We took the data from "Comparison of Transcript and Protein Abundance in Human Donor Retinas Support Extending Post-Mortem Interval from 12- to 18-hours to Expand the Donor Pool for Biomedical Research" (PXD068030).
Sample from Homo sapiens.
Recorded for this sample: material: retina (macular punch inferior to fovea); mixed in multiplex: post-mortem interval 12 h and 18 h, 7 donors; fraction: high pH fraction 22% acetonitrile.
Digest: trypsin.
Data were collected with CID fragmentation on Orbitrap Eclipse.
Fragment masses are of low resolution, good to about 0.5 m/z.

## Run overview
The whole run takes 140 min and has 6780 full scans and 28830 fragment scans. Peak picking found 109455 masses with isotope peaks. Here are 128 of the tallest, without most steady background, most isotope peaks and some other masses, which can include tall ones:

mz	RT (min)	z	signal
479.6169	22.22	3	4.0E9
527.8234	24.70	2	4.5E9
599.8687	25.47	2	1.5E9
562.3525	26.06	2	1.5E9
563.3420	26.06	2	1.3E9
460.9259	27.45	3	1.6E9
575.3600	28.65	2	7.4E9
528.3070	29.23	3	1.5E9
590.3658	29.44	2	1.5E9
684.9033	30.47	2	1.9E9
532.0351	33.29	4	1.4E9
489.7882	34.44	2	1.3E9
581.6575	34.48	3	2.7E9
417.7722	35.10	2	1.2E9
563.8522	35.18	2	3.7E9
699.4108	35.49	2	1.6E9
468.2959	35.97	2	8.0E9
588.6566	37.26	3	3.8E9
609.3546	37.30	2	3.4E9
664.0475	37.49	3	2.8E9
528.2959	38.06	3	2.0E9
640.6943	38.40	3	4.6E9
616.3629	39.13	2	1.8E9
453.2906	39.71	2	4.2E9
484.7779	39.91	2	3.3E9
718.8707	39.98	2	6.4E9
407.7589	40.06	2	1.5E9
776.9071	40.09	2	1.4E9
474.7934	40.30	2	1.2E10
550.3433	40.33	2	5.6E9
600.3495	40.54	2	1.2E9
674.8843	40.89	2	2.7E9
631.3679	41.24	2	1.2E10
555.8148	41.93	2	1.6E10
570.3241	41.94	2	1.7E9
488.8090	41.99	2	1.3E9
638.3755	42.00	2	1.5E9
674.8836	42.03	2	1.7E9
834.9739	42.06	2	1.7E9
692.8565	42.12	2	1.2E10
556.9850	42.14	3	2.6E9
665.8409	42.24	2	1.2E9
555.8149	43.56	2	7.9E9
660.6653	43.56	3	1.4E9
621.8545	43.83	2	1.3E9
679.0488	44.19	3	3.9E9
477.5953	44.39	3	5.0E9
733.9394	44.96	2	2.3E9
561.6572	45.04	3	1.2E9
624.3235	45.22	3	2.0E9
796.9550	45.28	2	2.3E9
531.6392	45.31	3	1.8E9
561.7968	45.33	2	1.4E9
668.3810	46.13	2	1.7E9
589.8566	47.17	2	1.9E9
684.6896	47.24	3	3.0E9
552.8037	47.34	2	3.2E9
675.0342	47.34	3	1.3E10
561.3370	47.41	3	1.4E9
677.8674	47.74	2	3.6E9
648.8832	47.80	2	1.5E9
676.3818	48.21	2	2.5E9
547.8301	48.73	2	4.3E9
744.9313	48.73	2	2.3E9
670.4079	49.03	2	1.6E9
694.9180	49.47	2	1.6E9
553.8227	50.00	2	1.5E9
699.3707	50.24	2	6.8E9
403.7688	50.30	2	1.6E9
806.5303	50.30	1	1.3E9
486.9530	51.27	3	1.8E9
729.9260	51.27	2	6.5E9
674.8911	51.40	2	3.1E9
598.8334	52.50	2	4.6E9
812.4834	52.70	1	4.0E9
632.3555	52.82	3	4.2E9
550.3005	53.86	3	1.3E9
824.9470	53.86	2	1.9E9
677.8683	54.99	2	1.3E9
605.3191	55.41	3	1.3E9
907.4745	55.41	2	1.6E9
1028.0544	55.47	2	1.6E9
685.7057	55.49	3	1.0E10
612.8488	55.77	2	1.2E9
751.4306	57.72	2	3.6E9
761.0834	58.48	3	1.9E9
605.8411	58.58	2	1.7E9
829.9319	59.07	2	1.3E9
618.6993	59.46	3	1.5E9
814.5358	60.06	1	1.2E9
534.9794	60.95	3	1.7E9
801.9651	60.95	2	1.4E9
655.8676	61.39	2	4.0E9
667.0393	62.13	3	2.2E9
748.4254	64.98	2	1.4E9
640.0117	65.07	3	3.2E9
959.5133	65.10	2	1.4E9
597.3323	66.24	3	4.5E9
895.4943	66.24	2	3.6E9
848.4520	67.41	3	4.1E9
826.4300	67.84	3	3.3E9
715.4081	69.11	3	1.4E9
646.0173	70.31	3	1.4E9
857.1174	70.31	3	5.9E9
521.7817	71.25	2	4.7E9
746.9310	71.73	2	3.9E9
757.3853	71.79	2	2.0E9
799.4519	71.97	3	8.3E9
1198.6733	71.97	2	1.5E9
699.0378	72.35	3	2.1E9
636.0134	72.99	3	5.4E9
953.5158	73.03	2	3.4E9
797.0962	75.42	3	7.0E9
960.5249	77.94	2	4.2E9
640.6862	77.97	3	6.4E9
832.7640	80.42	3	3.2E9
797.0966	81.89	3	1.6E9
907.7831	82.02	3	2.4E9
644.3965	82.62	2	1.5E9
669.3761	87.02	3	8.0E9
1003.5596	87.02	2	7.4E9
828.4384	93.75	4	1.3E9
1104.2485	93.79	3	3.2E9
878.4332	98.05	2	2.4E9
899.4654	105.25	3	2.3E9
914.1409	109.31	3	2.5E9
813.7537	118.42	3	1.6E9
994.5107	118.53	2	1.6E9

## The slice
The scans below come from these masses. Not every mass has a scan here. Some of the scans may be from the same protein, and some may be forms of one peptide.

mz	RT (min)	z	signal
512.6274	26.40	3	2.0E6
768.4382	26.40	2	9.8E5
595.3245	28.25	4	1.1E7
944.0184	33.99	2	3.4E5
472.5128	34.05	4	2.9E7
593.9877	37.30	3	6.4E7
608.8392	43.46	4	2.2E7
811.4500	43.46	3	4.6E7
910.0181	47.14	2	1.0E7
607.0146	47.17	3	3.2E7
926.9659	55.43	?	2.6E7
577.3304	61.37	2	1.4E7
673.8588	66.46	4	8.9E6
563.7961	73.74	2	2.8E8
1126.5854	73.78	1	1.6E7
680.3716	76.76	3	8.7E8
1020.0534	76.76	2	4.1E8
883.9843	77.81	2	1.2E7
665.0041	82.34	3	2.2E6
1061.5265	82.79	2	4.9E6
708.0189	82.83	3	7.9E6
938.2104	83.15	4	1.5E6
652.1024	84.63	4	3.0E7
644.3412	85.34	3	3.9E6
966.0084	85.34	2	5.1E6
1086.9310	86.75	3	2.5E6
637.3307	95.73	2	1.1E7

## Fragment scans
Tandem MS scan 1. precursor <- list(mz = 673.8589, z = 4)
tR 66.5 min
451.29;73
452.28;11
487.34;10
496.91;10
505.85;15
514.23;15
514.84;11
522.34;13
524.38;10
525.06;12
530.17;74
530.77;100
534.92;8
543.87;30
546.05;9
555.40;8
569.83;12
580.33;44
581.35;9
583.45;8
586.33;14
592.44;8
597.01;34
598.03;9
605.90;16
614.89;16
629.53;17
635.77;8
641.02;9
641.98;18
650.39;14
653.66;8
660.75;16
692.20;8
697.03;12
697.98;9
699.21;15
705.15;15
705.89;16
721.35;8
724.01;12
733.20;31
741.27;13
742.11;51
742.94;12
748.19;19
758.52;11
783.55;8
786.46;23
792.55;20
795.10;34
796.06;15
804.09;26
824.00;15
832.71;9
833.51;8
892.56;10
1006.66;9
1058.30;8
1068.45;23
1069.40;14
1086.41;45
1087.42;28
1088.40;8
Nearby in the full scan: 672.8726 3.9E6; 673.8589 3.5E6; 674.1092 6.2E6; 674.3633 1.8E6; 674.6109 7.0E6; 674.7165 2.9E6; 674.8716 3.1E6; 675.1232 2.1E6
Peptide: EIYFHGEPIPVTVTVTNNTEK(+304.21)
Conf.: very strong, 99%
From: S-arrestin (SAG, P10523)
Annotated peaks:
451.29,y1
742.11,b13^2
1086.41,b9
580.33,y2
795.10,y4 or y12-H2O^2
543.87,b9^2
1087.42,b9 13C
804.09,y12^2
1068.45,b9-H2O
792.55,b14^2
641.98,b11^2
705.89,y10^2
1069.40,b9-H2O 13C
452.28,y1 13C
892.56,b16^2
487.34,b8^2
581.35,y2 13C
1006.66,b18^2
592.44,b10^2
583.45,b10-H2O^2
692.20,b12^2

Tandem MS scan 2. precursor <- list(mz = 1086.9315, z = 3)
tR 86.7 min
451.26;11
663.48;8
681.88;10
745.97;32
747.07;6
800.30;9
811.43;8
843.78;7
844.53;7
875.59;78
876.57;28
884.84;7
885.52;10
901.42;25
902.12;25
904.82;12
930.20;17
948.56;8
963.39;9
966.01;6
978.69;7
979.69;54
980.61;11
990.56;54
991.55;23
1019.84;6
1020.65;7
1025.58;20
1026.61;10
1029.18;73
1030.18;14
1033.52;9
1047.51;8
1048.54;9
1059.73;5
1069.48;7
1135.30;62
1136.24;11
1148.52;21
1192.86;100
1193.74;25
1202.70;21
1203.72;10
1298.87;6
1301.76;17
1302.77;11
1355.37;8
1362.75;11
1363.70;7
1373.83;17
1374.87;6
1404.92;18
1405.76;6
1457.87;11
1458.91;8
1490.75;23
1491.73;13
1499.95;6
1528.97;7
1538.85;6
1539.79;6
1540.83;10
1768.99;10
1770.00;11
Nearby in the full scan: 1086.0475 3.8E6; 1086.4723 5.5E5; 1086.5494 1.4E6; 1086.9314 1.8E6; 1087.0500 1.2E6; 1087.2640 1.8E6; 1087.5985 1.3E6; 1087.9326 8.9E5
Peptide: (+304.21)-DYIDHVSQ(+0.98)VQPVDGVVLVDPDLVK(+304.21)
Conf.: strong, 85%
Also possible: (+304.21)-DYIDHVSQVQ(+0.98)PVDGVVLVDPDLVK(+304.21) [very weak, 10%]
Localization is not certain.
From: S-arrestin (SAG, P10523)
Annotated peaks under the best match:
1192.86,b19^2
875.59,y5
1029.18,b16^2
1135.30,b18^2
990.56,y6
979.69,b15^2
745.97,b10^2
876.57,y5 13C
901.42,b13^2
991.55,y6 13C
1490.75,b10
1202.70,y8
1404.92,b23^2
930.20,b14^2
1301.76,y9
1491.73,b10 13C
1457.87,y11
1362.75,b9
1302.77,y9 13C
451.26,y1
1770.00,y14 13C
1203.72,y8 13C
681.88,b9^2
1768.99,y14
663.48,y3
811.43,b4
948.56,b5
1355.37,b22^2
1047.51,b6
1458.91,y11 13C
1363.70,b9 13C
843.78,b12^2
884.84,y14^2
1298.87,b21^2

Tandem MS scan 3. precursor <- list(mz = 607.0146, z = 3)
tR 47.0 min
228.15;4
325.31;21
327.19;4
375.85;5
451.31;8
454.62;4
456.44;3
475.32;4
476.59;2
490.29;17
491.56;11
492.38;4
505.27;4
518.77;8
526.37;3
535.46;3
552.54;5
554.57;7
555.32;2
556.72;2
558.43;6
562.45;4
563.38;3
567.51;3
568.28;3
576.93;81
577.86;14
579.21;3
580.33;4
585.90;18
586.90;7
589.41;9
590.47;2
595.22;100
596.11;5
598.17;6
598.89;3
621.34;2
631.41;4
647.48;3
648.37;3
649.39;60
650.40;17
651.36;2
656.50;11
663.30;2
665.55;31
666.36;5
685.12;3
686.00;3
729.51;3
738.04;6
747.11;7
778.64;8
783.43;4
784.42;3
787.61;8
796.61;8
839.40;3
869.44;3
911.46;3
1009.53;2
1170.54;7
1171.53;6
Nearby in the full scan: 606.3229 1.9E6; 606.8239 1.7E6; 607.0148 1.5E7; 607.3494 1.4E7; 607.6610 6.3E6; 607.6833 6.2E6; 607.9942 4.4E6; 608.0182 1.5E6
Peptide: VQVYPPVGAASTPTK(+304.21)
Conf.: very strong, 99%
From: S-arrestin (SAG, P10523)
Annotated peaks:
576.93,b12-H2O^2
649.39,y3
665.55,y11^2
325.31,y3^2
585.90,b12^2
650.40,y3 13C
490.29,b4 or y7^2
491.56,b10^2
656.50,y11-H2O^2
518.77,y8^2
451.31,y1
796.61,y13^2
747.11,y12^2
1170.54,b12
783.43,b7
327.19,b3
631.41,y3-H2O
228.15,b2
568.28,y9^2
911.46,b9
784.42,b7 13C

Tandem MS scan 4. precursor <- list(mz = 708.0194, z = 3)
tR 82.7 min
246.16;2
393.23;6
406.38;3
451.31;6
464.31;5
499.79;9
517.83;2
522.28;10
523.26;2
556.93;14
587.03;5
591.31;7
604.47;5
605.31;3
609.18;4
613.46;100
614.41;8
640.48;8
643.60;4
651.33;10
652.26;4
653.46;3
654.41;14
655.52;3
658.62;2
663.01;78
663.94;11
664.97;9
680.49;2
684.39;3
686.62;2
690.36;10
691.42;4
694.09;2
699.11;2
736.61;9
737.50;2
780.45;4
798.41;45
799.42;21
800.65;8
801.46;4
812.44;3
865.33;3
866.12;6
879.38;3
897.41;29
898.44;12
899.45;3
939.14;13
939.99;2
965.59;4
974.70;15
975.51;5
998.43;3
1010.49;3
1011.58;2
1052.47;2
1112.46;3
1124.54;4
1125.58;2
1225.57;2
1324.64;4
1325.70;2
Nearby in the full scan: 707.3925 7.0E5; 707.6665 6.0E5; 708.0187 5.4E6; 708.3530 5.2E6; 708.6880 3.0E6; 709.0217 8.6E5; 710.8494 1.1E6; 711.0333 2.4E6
Peptide: (+304.21)-ESYQDANLVFEEFAR
Conf.: very strong, 99%
From: S-arrestin (SAG, P10523)
Annotated peaks:
613.46,b8^2
663.01,b9^2
798.41,y6
897.41,y7
799.42,y6 13C
974.70,b14^2
556.93,b7^2
939.14,b13^2
898.44,y7 13C
522.28,y4
651.33,y5
736.61,b10^2
499.79,b6^2
393.23,y3
1324.64,b9
652.26,y5 13C
1124.54,y9
780.45,y6-H2O
684.39,b3
812.44,b4
1112.46,b7
998.43,b6
1010.49,y8
1325.70,b9 13C
1225.57,b8
523.26,y4 13C
246.16,y2
1011.58,y8 13C
1125.58,y9 13C

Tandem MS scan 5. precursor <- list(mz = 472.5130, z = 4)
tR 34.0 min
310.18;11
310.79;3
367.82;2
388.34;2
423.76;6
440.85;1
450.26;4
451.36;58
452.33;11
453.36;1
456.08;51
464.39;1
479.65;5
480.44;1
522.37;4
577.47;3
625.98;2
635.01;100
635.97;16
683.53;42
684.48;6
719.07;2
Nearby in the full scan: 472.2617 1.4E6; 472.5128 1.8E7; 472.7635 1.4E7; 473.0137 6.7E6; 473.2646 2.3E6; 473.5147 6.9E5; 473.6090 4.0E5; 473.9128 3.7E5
Peptide: (+304.21)-LM(+15.99)HPQPEDPAK(+304.21)
Conf.: very strong, 98%
From: S-arrestin (SAG, P10523)
Annotated peaks:
635.01,b8^2
451.36,y1
683.53,b9^2
310.18,y3^2
452.33,y1 13C
522.37,y2
577.47,b7^2
625.98,b8-H2O^2
719.07,b10^2

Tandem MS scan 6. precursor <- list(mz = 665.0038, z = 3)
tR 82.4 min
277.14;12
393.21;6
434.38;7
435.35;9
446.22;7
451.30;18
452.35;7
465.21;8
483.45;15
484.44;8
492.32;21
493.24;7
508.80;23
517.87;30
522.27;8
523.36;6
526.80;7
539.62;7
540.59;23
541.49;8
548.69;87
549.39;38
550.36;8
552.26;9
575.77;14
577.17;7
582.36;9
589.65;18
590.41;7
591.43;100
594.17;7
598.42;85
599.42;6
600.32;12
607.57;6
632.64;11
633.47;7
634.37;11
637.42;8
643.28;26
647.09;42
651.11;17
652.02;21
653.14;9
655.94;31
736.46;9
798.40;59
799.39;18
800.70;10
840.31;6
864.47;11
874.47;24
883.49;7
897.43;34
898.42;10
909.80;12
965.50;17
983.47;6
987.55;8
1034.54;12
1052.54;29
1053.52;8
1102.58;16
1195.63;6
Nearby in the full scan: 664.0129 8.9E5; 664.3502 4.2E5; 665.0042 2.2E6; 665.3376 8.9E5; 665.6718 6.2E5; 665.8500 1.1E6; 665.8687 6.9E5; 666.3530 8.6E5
Compared with scan 4, the neutral mass is about 129.05 Da lighter. Shared peaks include that scan's y3, y4, y5 and y7. Shifted by that mass, divided by the ion's charge: scan 4's b7 to 983.47 (b6 here), b8^2 to 548.69 (b7^2 here), b13^2 to 874.47 (b12^2 here), b14^2 to 909.80 (b13^2 here).
Peptide: (+304.21)-SYQDANLVFEEFAR
Conf.: very strong, 99%
From: S-arrestin (SAG, P10523)
Annotated peaks:
548.69,b7^2
598.42,y10^2 or b8^2
798.40,y6 or b4
897.43,y7
655.94,y11^2
874.47,b12^2
651.11,y5
965.50,b6-H2O
909.80,b13^2
634.37,y5-NH3
898.42,y7 13C
736.46,b10^2
522.27,y4
983.47,b6
393.21,y3

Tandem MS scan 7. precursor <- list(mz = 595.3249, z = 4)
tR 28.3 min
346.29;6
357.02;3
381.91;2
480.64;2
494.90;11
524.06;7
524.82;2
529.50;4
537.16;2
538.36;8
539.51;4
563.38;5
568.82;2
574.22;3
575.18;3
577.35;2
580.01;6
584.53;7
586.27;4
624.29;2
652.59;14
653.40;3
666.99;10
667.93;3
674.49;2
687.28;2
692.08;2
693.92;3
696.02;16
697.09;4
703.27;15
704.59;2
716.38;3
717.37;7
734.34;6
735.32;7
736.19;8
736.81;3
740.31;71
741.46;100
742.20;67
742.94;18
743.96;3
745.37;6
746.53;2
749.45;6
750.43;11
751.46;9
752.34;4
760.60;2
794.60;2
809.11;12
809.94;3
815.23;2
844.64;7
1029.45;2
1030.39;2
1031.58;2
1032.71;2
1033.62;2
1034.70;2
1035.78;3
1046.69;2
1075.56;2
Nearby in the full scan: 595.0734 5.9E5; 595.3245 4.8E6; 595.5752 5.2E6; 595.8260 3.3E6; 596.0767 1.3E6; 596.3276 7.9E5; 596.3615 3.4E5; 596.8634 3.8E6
Peptide: (+304.21)-RTEAPESPC(+57.02)PTGSK(+304.21)PR
Conf.: very strong, 99%
From: Tubby-related protein 1 (TULP1, O00294)
Annotated peaks:
696.02,y10^2
703.27,b14^3
652.59,y9^2
809.11,y12^2
494.90,b6^2
666.99,b9^2
538.36,b7^2
844.64,y13^2
745.37,b4-NH3
1075.56,b7
794.60,b12^2
1046.69,y7
746.53,b4-NH3 13C

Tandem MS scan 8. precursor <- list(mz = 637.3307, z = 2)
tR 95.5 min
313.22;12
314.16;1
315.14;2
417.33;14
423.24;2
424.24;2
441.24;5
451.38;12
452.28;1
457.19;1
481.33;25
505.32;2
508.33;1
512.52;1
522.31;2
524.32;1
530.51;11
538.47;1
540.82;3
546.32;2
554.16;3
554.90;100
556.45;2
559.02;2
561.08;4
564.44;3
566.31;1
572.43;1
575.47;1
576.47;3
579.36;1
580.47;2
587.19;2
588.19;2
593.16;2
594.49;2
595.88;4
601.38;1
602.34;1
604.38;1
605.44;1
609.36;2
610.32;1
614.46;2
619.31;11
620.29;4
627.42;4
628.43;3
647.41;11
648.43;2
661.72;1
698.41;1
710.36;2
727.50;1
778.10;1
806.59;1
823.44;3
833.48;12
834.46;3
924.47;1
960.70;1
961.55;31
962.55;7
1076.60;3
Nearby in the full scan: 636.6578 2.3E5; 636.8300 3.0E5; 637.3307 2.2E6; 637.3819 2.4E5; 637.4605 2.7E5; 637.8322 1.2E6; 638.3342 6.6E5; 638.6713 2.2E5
Peptide: (+304.21)-AEAAWQFF
Conf.: very strong, 99%
From: S-arrestin (SAG, P10523)
Annotated peaks:
961.55,b6
833.48,b5
313.22,y2
647.41,b4
962.55,b6 13C
441.24,y3
627.42,y4
576.47,b3
834.46,b5 13C
609.36,y4-H2O
648.43,b4 13C

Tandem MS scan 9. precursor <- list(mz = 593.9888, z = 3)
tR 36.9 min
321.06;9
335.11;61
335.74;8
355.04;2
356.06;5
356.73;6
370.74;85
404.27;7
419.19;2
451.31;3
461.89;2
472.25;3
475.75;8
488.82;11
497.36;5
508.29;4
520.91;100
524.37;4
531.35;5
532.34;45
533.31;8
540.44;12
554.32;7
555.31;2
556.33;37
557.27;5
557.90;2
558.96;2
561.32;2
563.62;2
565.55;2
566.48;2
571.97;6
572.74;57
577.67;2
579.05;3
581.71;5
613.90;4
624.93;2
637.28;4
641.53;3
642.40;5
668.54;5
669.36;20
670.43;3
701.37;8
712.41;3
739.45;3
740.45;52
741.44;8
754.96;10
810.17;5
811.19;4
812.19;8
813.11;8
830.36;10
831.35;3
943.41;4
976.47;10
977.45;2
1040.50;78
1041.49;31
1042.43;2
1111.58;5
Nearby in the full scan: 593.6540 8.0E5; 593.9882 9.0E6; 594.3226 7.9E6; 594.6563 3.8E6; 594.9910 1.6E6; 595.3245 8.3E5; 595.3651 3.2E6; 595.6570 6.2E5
Peptide: (+304.21)-VQHAPLEM(+15.99)GPQPR
Conf.: very strong, 99%
From: S-arrestin (SAG, P10523)
Annotated peaks:
520.91,y9^2
370.74,b4^2
1040.50,y9
335.11,b3^2
740.45,b4
532.34,b2
556.33,y10^2
1041.49,y9 13C
669.36,b3
540.44,b7^2
830.36,y7
754.96,b11^2
475.75,b6^2
741.44,b4 13C
701.37,y6
533.31,b2 13C
404.27,b1
554.32,y5
642.40,b9^2
497.36,y4
1111.58,y10
613.90,b8^2
943.41,y8
670.43,b3 13C
831.35,y7 13C
472.25,y8^2
624.93,y11^2
555.31,y5 13C

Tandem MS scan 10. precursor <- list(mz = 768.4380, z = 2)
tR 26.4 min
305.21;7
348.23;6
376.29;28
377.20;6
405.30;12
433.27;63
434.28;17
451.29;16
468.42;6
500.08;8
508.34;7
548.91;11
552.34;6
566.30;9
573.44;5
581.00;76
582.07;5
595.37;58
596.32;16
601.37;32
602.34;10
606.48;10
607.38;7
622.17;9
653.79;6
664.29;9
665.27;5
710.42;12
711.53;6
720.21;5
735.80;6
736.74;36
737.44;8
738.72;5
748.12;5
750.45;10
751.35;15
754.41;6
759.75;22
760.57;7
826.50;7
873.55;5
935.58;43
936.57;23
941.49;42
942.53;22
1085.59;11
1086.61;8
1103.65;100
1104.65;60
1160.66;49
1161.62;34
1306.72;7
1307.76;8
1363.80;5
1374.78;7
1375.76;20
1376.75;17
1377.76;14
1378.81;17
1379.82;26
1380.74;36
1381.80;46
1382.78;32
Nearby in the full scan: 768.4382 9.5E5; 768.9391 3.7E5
Peptide: (+304.21)-QPAPQDSGK(+304.21)
Conf.: very strong, 99%
From: S-arrestin (SAG, P10523)
Annotated peaks:
1103.65,y8
433.27,b1
1104.65,y8 13C
595.37,y3
935.58,y6
941.49,b6
601.37,b3
936.57,y6 13C
759.75,precursor-H2O^2
942.53,b6 13C
596.32,y3 13C
451.29,y1
710.42,y4
405.30,a1
1085.59,b8
602.34,b3 13C
826.50,b5
508.34,y2
468.42,y6^2
711.53,y4 13C
552.34,y8^2
573.44,a3

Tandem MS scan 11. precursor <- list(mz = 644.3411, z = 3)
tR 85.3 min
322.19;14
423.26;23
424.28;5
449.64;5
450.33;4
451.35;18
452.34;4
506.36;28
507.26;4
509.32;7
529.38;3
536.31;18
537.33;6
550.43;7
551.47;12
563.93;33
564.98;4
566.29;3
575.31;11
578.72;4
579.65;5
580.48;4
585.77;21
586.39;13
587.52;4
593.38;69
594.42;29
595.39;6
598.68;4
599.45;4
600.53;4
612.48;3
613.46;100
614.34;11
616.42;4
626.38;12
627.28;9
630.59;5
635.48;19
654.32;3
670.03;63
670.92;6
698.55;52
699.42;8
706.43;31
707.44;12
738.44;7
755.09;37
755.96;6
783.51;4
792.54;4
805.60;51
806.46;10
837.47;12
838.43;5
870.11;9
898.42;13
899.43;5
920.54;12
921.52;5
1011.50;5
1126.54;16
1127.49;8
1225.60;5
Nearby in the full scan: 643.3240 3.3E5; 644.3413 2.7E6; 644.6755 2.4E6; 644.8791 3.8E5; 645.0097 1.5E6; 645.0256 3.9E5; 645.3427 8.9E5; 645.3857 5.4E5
Peptide: (+304.21)-YGQ(+0.98)EDIDVIGLTFR
Conf.: strong, 95%
From: S-arrestin (SAG, P10523)
Annotated peaks:
613.46,b8^2
593.38,y5
670.03,b9^2
698.55,b10^2
805.60,b12^2 or y7
755.09,b11^2
563.93,b7^2
706.43,y6
594.42,y5 13C
506.36,b6^2
423.26,y3
536.31,y4
1126.54,b7
322.19,y2
898.42,b5
920.54,y8
707.44,y6 13C
626.38,a3
575.31,y5-H2O or y10^2
870.11,b13-H2O^2
1127.49,b7 13C
537.33,y4 13C
921.52,y8 13C
899.43,b5 13C
424.28,y3 13C
1225.60,b8
1011.50,b6
783.51,b4
654.32,b3

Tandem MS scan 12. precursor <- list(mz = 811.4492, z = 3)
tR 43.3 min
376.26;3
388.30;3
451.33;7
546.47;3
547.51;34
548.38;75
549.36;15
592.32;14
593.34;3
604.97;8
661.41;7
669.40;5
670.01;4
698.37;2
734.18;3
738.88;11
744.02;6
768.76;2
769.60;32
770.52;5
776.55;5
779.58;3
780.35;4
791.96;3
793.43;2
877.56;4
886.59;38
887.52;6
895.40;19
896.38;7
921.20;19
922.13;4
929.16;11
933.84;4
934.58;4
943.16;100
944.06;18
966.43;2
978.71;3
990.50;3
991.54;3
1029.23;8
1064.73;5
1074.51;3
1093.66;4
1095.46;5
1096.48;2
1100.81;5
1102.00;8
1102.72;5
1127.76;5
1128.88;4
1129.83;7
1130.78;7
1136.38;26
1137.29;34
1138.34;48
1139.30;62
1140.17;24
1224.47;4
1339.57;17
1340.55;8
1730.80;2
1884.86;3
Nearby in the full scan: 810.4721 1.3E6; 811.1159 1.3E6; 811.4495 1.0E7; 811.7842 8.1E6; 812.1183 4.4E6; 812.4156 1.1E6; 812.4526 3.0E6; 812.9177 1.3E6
Peptide: (+304.21)-ATDSTDAEEDK(+304.21)IPK(+304.21)
Conf.: very strong, 99%
From: S-arrestin (SAG, P10523)
Annotated peaks:
943.16,b12^2
548.38,y2
886.59,b11^2
547.51,y4^2
769.60,y8^2
895.40,b6
921.20,y11^2
1339.57,b10
549.36,y2 13C
592.32,b3
604.97,y5^2
1340.55,b10 13C
1029.23,y13^2
451.33,y1
896.38,b6 13C
1095.46,b8
669.40,y6^2
1224.47,b9
1093.66,y4
780.35,b5
991.54,b13^2
734.18,y7^2
376.26,b1
1884.86,b12
978.71,y12^2
593.34,b3 13C
966.43,b7
1096.48,b8 13C

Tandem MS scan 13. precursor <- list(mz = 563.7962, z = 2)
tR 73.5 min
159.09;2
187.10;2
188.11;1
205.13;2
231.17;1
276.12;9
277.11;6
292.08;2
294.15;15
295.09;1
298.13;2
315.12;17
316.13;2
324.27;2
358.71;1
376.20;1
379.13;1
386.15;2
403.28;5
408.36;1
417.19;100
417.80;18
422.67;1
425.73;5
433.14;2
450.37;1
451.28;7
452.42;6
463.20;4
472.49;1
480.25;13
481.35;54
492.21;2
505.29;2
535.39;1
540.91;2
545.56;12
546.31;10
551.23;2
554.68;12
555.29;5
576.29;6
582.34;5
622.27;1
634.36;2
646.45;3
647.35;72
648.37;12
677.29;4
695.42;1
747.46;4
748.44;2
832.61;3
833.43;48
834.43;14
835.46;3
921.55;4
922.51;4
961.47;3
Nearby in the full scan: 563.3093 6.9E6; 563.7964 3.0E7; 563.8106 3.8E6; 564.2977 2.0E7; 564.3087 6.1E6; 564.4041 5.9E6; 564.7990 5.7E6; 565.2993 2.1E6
Against scan 8, this peptide measures about 147.07 Da lighter. Shared peaks include that scan's b3, b4, b5 and b6. Shifted by that mass: scan 8's y3 to 294.15 (y2 here), y4 to 480.25 (y3 here).
Peptide: (+304.21)-AEAAWQF
Conf.: very strong, 99%
From: S-arrestin (SAG, P10523)
Annotated peaks:
647.35,b4
833.43,b5
294.15,y2
834.43,b5 13C
480.25,y3
554.68,precursor-H2O^2
648.37,b4 13C
276.12,y2-H2O
576.29,b3
463.20,y3-NH3
961.47,b6
159.09,immonium W
505.29,b2

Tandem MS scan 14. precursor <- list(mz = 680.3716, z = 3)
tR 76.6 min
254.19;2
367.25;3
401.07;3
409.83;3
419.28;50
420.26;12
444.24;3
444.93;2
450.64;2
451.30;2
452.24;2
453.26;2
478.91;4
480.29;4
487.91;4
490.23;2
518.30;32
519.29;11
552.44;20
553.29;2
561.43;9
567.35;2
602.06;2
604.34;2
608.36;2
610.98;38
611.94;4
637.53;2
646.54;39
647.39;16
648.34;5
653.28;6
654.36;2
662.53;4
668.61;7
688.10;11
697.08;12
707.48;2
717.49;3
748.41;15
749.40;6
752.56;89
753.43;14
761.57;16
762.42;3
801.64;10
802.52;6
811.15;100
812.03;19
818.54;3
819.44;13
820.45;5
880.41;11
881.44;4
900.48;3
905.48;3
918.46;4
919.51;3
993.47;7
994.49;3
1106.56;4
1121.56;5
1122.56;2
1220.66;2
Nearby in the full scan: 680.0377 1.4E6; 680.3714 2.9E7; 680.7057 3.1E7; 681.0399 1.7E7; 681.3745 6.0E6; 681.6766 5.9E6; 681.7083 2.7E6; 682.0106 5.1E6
Peptide: (+304.21)-LGELTSSEVATEVPFR
Conf.: very strong, 99%
From: S-arrestin (SAG, P10523)
Annotated peaks:
811.15,b13^2
752.56,b12-H2O^2
419.28,y3
646.54,b10^2
610.98,b9^2
518.30,y4
552.44,b8-H2O^2
761.57,b12^2
647.39,y5
748.41,y6
819.44,y7
697.08,b11^2
420.26,y3 13C
519.29,y4 13C
688.10,b11-H2O^2
561.43,b8^2
749.40,y6 13C
820.45,y7 13C
648.34,y5 13C
1121.56,b8
918.46,y8
818.54,b5
900.48,y8-H2O
717.49,b4
905.48,b6
919.51,y8 13C
1220.66,b9
1122.56,b8 13C
604.34,b3

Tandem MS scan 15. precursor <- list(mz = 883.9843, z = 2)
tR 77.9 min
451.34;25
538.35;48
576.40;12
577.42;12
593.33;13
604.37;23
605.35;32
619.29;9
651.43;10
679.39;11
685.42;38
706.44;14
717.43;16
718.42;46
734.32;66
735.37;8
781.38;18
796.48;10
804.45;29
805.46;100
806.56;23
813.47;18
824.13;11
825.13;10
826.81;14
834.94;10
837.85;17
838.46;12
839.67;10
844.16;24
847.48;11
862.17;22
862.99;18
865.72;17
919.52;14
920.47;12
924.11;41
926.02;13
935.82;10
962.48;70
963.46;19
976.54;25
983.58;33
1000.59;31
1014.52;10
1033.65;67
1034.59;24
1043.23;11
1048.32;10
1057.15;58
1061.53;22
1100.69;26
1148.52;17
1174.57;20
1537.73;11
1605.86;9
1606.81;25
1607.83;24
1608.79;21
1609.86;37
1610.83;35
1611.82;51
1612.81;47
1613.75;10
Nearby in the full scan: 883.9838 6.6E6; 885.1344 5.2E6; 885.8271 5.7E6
Relative to scan 11, this peptide measures about 164.05 Da lighter. The peaks in common include that scan's y5 and y6. Shifted by that mass: that scan's b4 to 619.29 (b3 here), b5 to 734.32 (b4 here), b6 to 847.48 (b5 here), b7 to 962.48 (b6 here), b8 to 1061.53 (b7 here).
Peptide: (+304.21)-GQEDIDVIGLTFR
Conf.: very strong, 99%
From: S-arrestin (SAG, P10523)
Annotated peaks:
805.46,y7
962.48,b6
1033.65,y9
734.32,b4
1034.59,y9 13C
806.56,y7 13C
1061.53,b7
1174.57,b8
963.46,b6 13C
1148.52,y10
717.43,b4-NH3
706.44,y6
593.33,y5
847.48,b5
619.29,b3
735.37,b4 13C

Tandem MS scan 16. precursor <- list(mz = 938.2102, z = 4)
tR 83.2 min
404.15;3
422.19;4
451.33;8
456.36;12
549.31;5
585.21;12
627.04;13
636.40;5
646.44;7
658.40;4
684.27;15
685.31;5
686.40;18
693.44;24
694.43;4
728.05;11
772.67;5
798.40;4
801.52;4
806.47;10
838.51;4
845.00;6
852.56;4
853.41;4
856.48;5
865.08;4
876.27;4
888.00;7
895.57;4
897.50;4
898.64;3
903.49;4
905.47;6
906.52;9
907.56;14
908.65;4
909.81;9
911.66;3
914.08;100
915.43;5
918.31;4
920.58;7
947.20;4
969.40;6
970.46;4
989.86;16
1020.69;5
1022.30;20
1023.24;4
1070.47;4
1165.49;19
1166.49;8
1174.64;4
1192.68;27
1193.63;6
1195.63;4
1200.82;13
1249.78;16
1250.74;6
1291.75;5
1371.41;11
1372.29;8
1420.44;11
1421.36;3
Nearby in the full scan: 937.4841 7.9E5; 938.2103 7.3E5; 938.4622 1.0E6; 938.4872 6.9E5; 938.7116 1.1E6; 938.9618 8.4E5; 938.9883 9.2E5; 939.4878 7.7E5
Peptide: (+304.21)-LMHPQPEDPAK(+304.21)ES(+79.97)YQDANLVFEEFAR
Conf.: moderate, 70%
Also possible: (+304.21)-LMHPQPEDPAK(+304.21)ESY(+79.97)QDANLVFEEFAR [very weak, 20%]
Localization is not certain.
From: S-arrestin (SAG, P10523)
Annotated peaks under the best match:
914.08,precursor-H3PO4^4
1022.30,y23^3
1165.49,y16^2
686.40,b3
989.86,y22^3 or y23-H3PO4^3
1249.78,y18^2
1200.82,y18-H3PO4^2 or y17^2
627.04,b8^2
456.36,b5^2
1420.44,y21^2
549.31,b2
1195.63,y10
798.40,y6
658.40,a3
801.52,y13^2
897.50,y7
911.66,b5

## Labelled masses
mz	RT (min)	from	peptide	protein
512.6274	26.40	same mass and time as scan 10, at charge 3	(+304.21)-QPAPQDSGK(+304.21)	SAG
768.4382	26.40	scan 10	(+304.21)-QPAPQDSGK(+304.21)	SAG
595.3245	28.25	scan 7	(+304.21)-RTEAPESPC(+57.02)PTGSK(+304.21)PR	TULP1
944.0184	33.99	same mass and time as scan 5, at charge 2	(+304.21)-LM(+15.99)HPQPEDPAK(+304.21)	SAG
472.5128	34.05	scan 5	(+304.21)-LM(+15.99)HPQPEDPAK(+304.21)	SAG
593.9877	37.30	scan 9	(+304.21)-VQHAPLEM(+15.99)GPQPR	SAG
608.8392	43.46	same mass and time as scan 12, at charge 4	(+304.21)-ATDSTDAEEDK(+304.21)IPK(+304.21)	SAG
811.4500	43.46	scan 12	(+304.21)-ATDSTDAEEDK(+304.21)IPK(+304.21)	SAG
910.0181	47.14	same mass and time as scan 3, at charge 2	VQVYPPVGAASTPTK(+304.21)	SAG
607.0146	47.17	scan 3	VQVYPPVGAASTPTK(+304.21)	SAG
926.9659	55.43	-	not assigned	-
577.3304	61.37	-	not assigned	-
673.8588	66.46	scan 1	EIYFHGEPIPVTVTVTNNTEK(+304.21)	SAG
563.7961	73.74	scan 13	(+304.21)-AEAAWQF	SAG
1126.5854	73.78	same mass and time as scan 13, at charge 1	(+304.21)-AEAAWQF	SAG
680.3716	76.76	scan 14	(+304.21)-LGELTSSEVATEVPFR	SAG
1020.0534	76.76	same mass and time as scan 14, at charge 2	(+304.21)-LGELTSSEVATEVPFR	SAG
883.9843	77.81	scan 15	(+304.21)-GQEDIDVIGLTFR	SAG
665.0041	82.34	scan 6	(+304.21)-SYQDANLVFEEFAR	SAG
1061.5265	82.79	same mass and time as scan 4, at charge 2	(+304.21)-ESYQDANLVFEEFAR	SAG
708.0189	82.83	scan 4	(+304.21)-ESYQDANLVFEEFAR	SAG
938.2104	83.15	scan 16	(+304.21)-LMHPQPEDPAK(+304.21)ES(+79.97)YQDANLVFEEFAR (site uncertain)	SAG
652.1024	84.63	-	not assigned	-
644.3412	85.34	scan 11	(+304.21)-YGQ(+0.98)EDIDVIGLTFR	SAG
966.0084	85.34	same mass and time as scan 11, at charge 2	(+304.21)-YGQ(+0.98)EDIDVIGLTFR	SAG
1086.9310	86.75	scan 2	(+304.21)-DYIDHVSQ(+0.98)VQPVDGVVLVDPDLVK(+304.21) (site uncertain)	SAG
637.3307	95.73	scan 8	(+304.21)-AEAAWQFF	SAG

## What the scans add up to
- Scans 1, 2, 3, 4, 5, 6, 8, 9, 10, 11, 12, 13, 14, 15 and 16: 15 peptides of S-arrestin (SAG, P10523). These scans cover residues 34-57, 71-84, 92-106, 137-145, 157-170, 181-201, 216-236 and 343-384 of its 405 residues.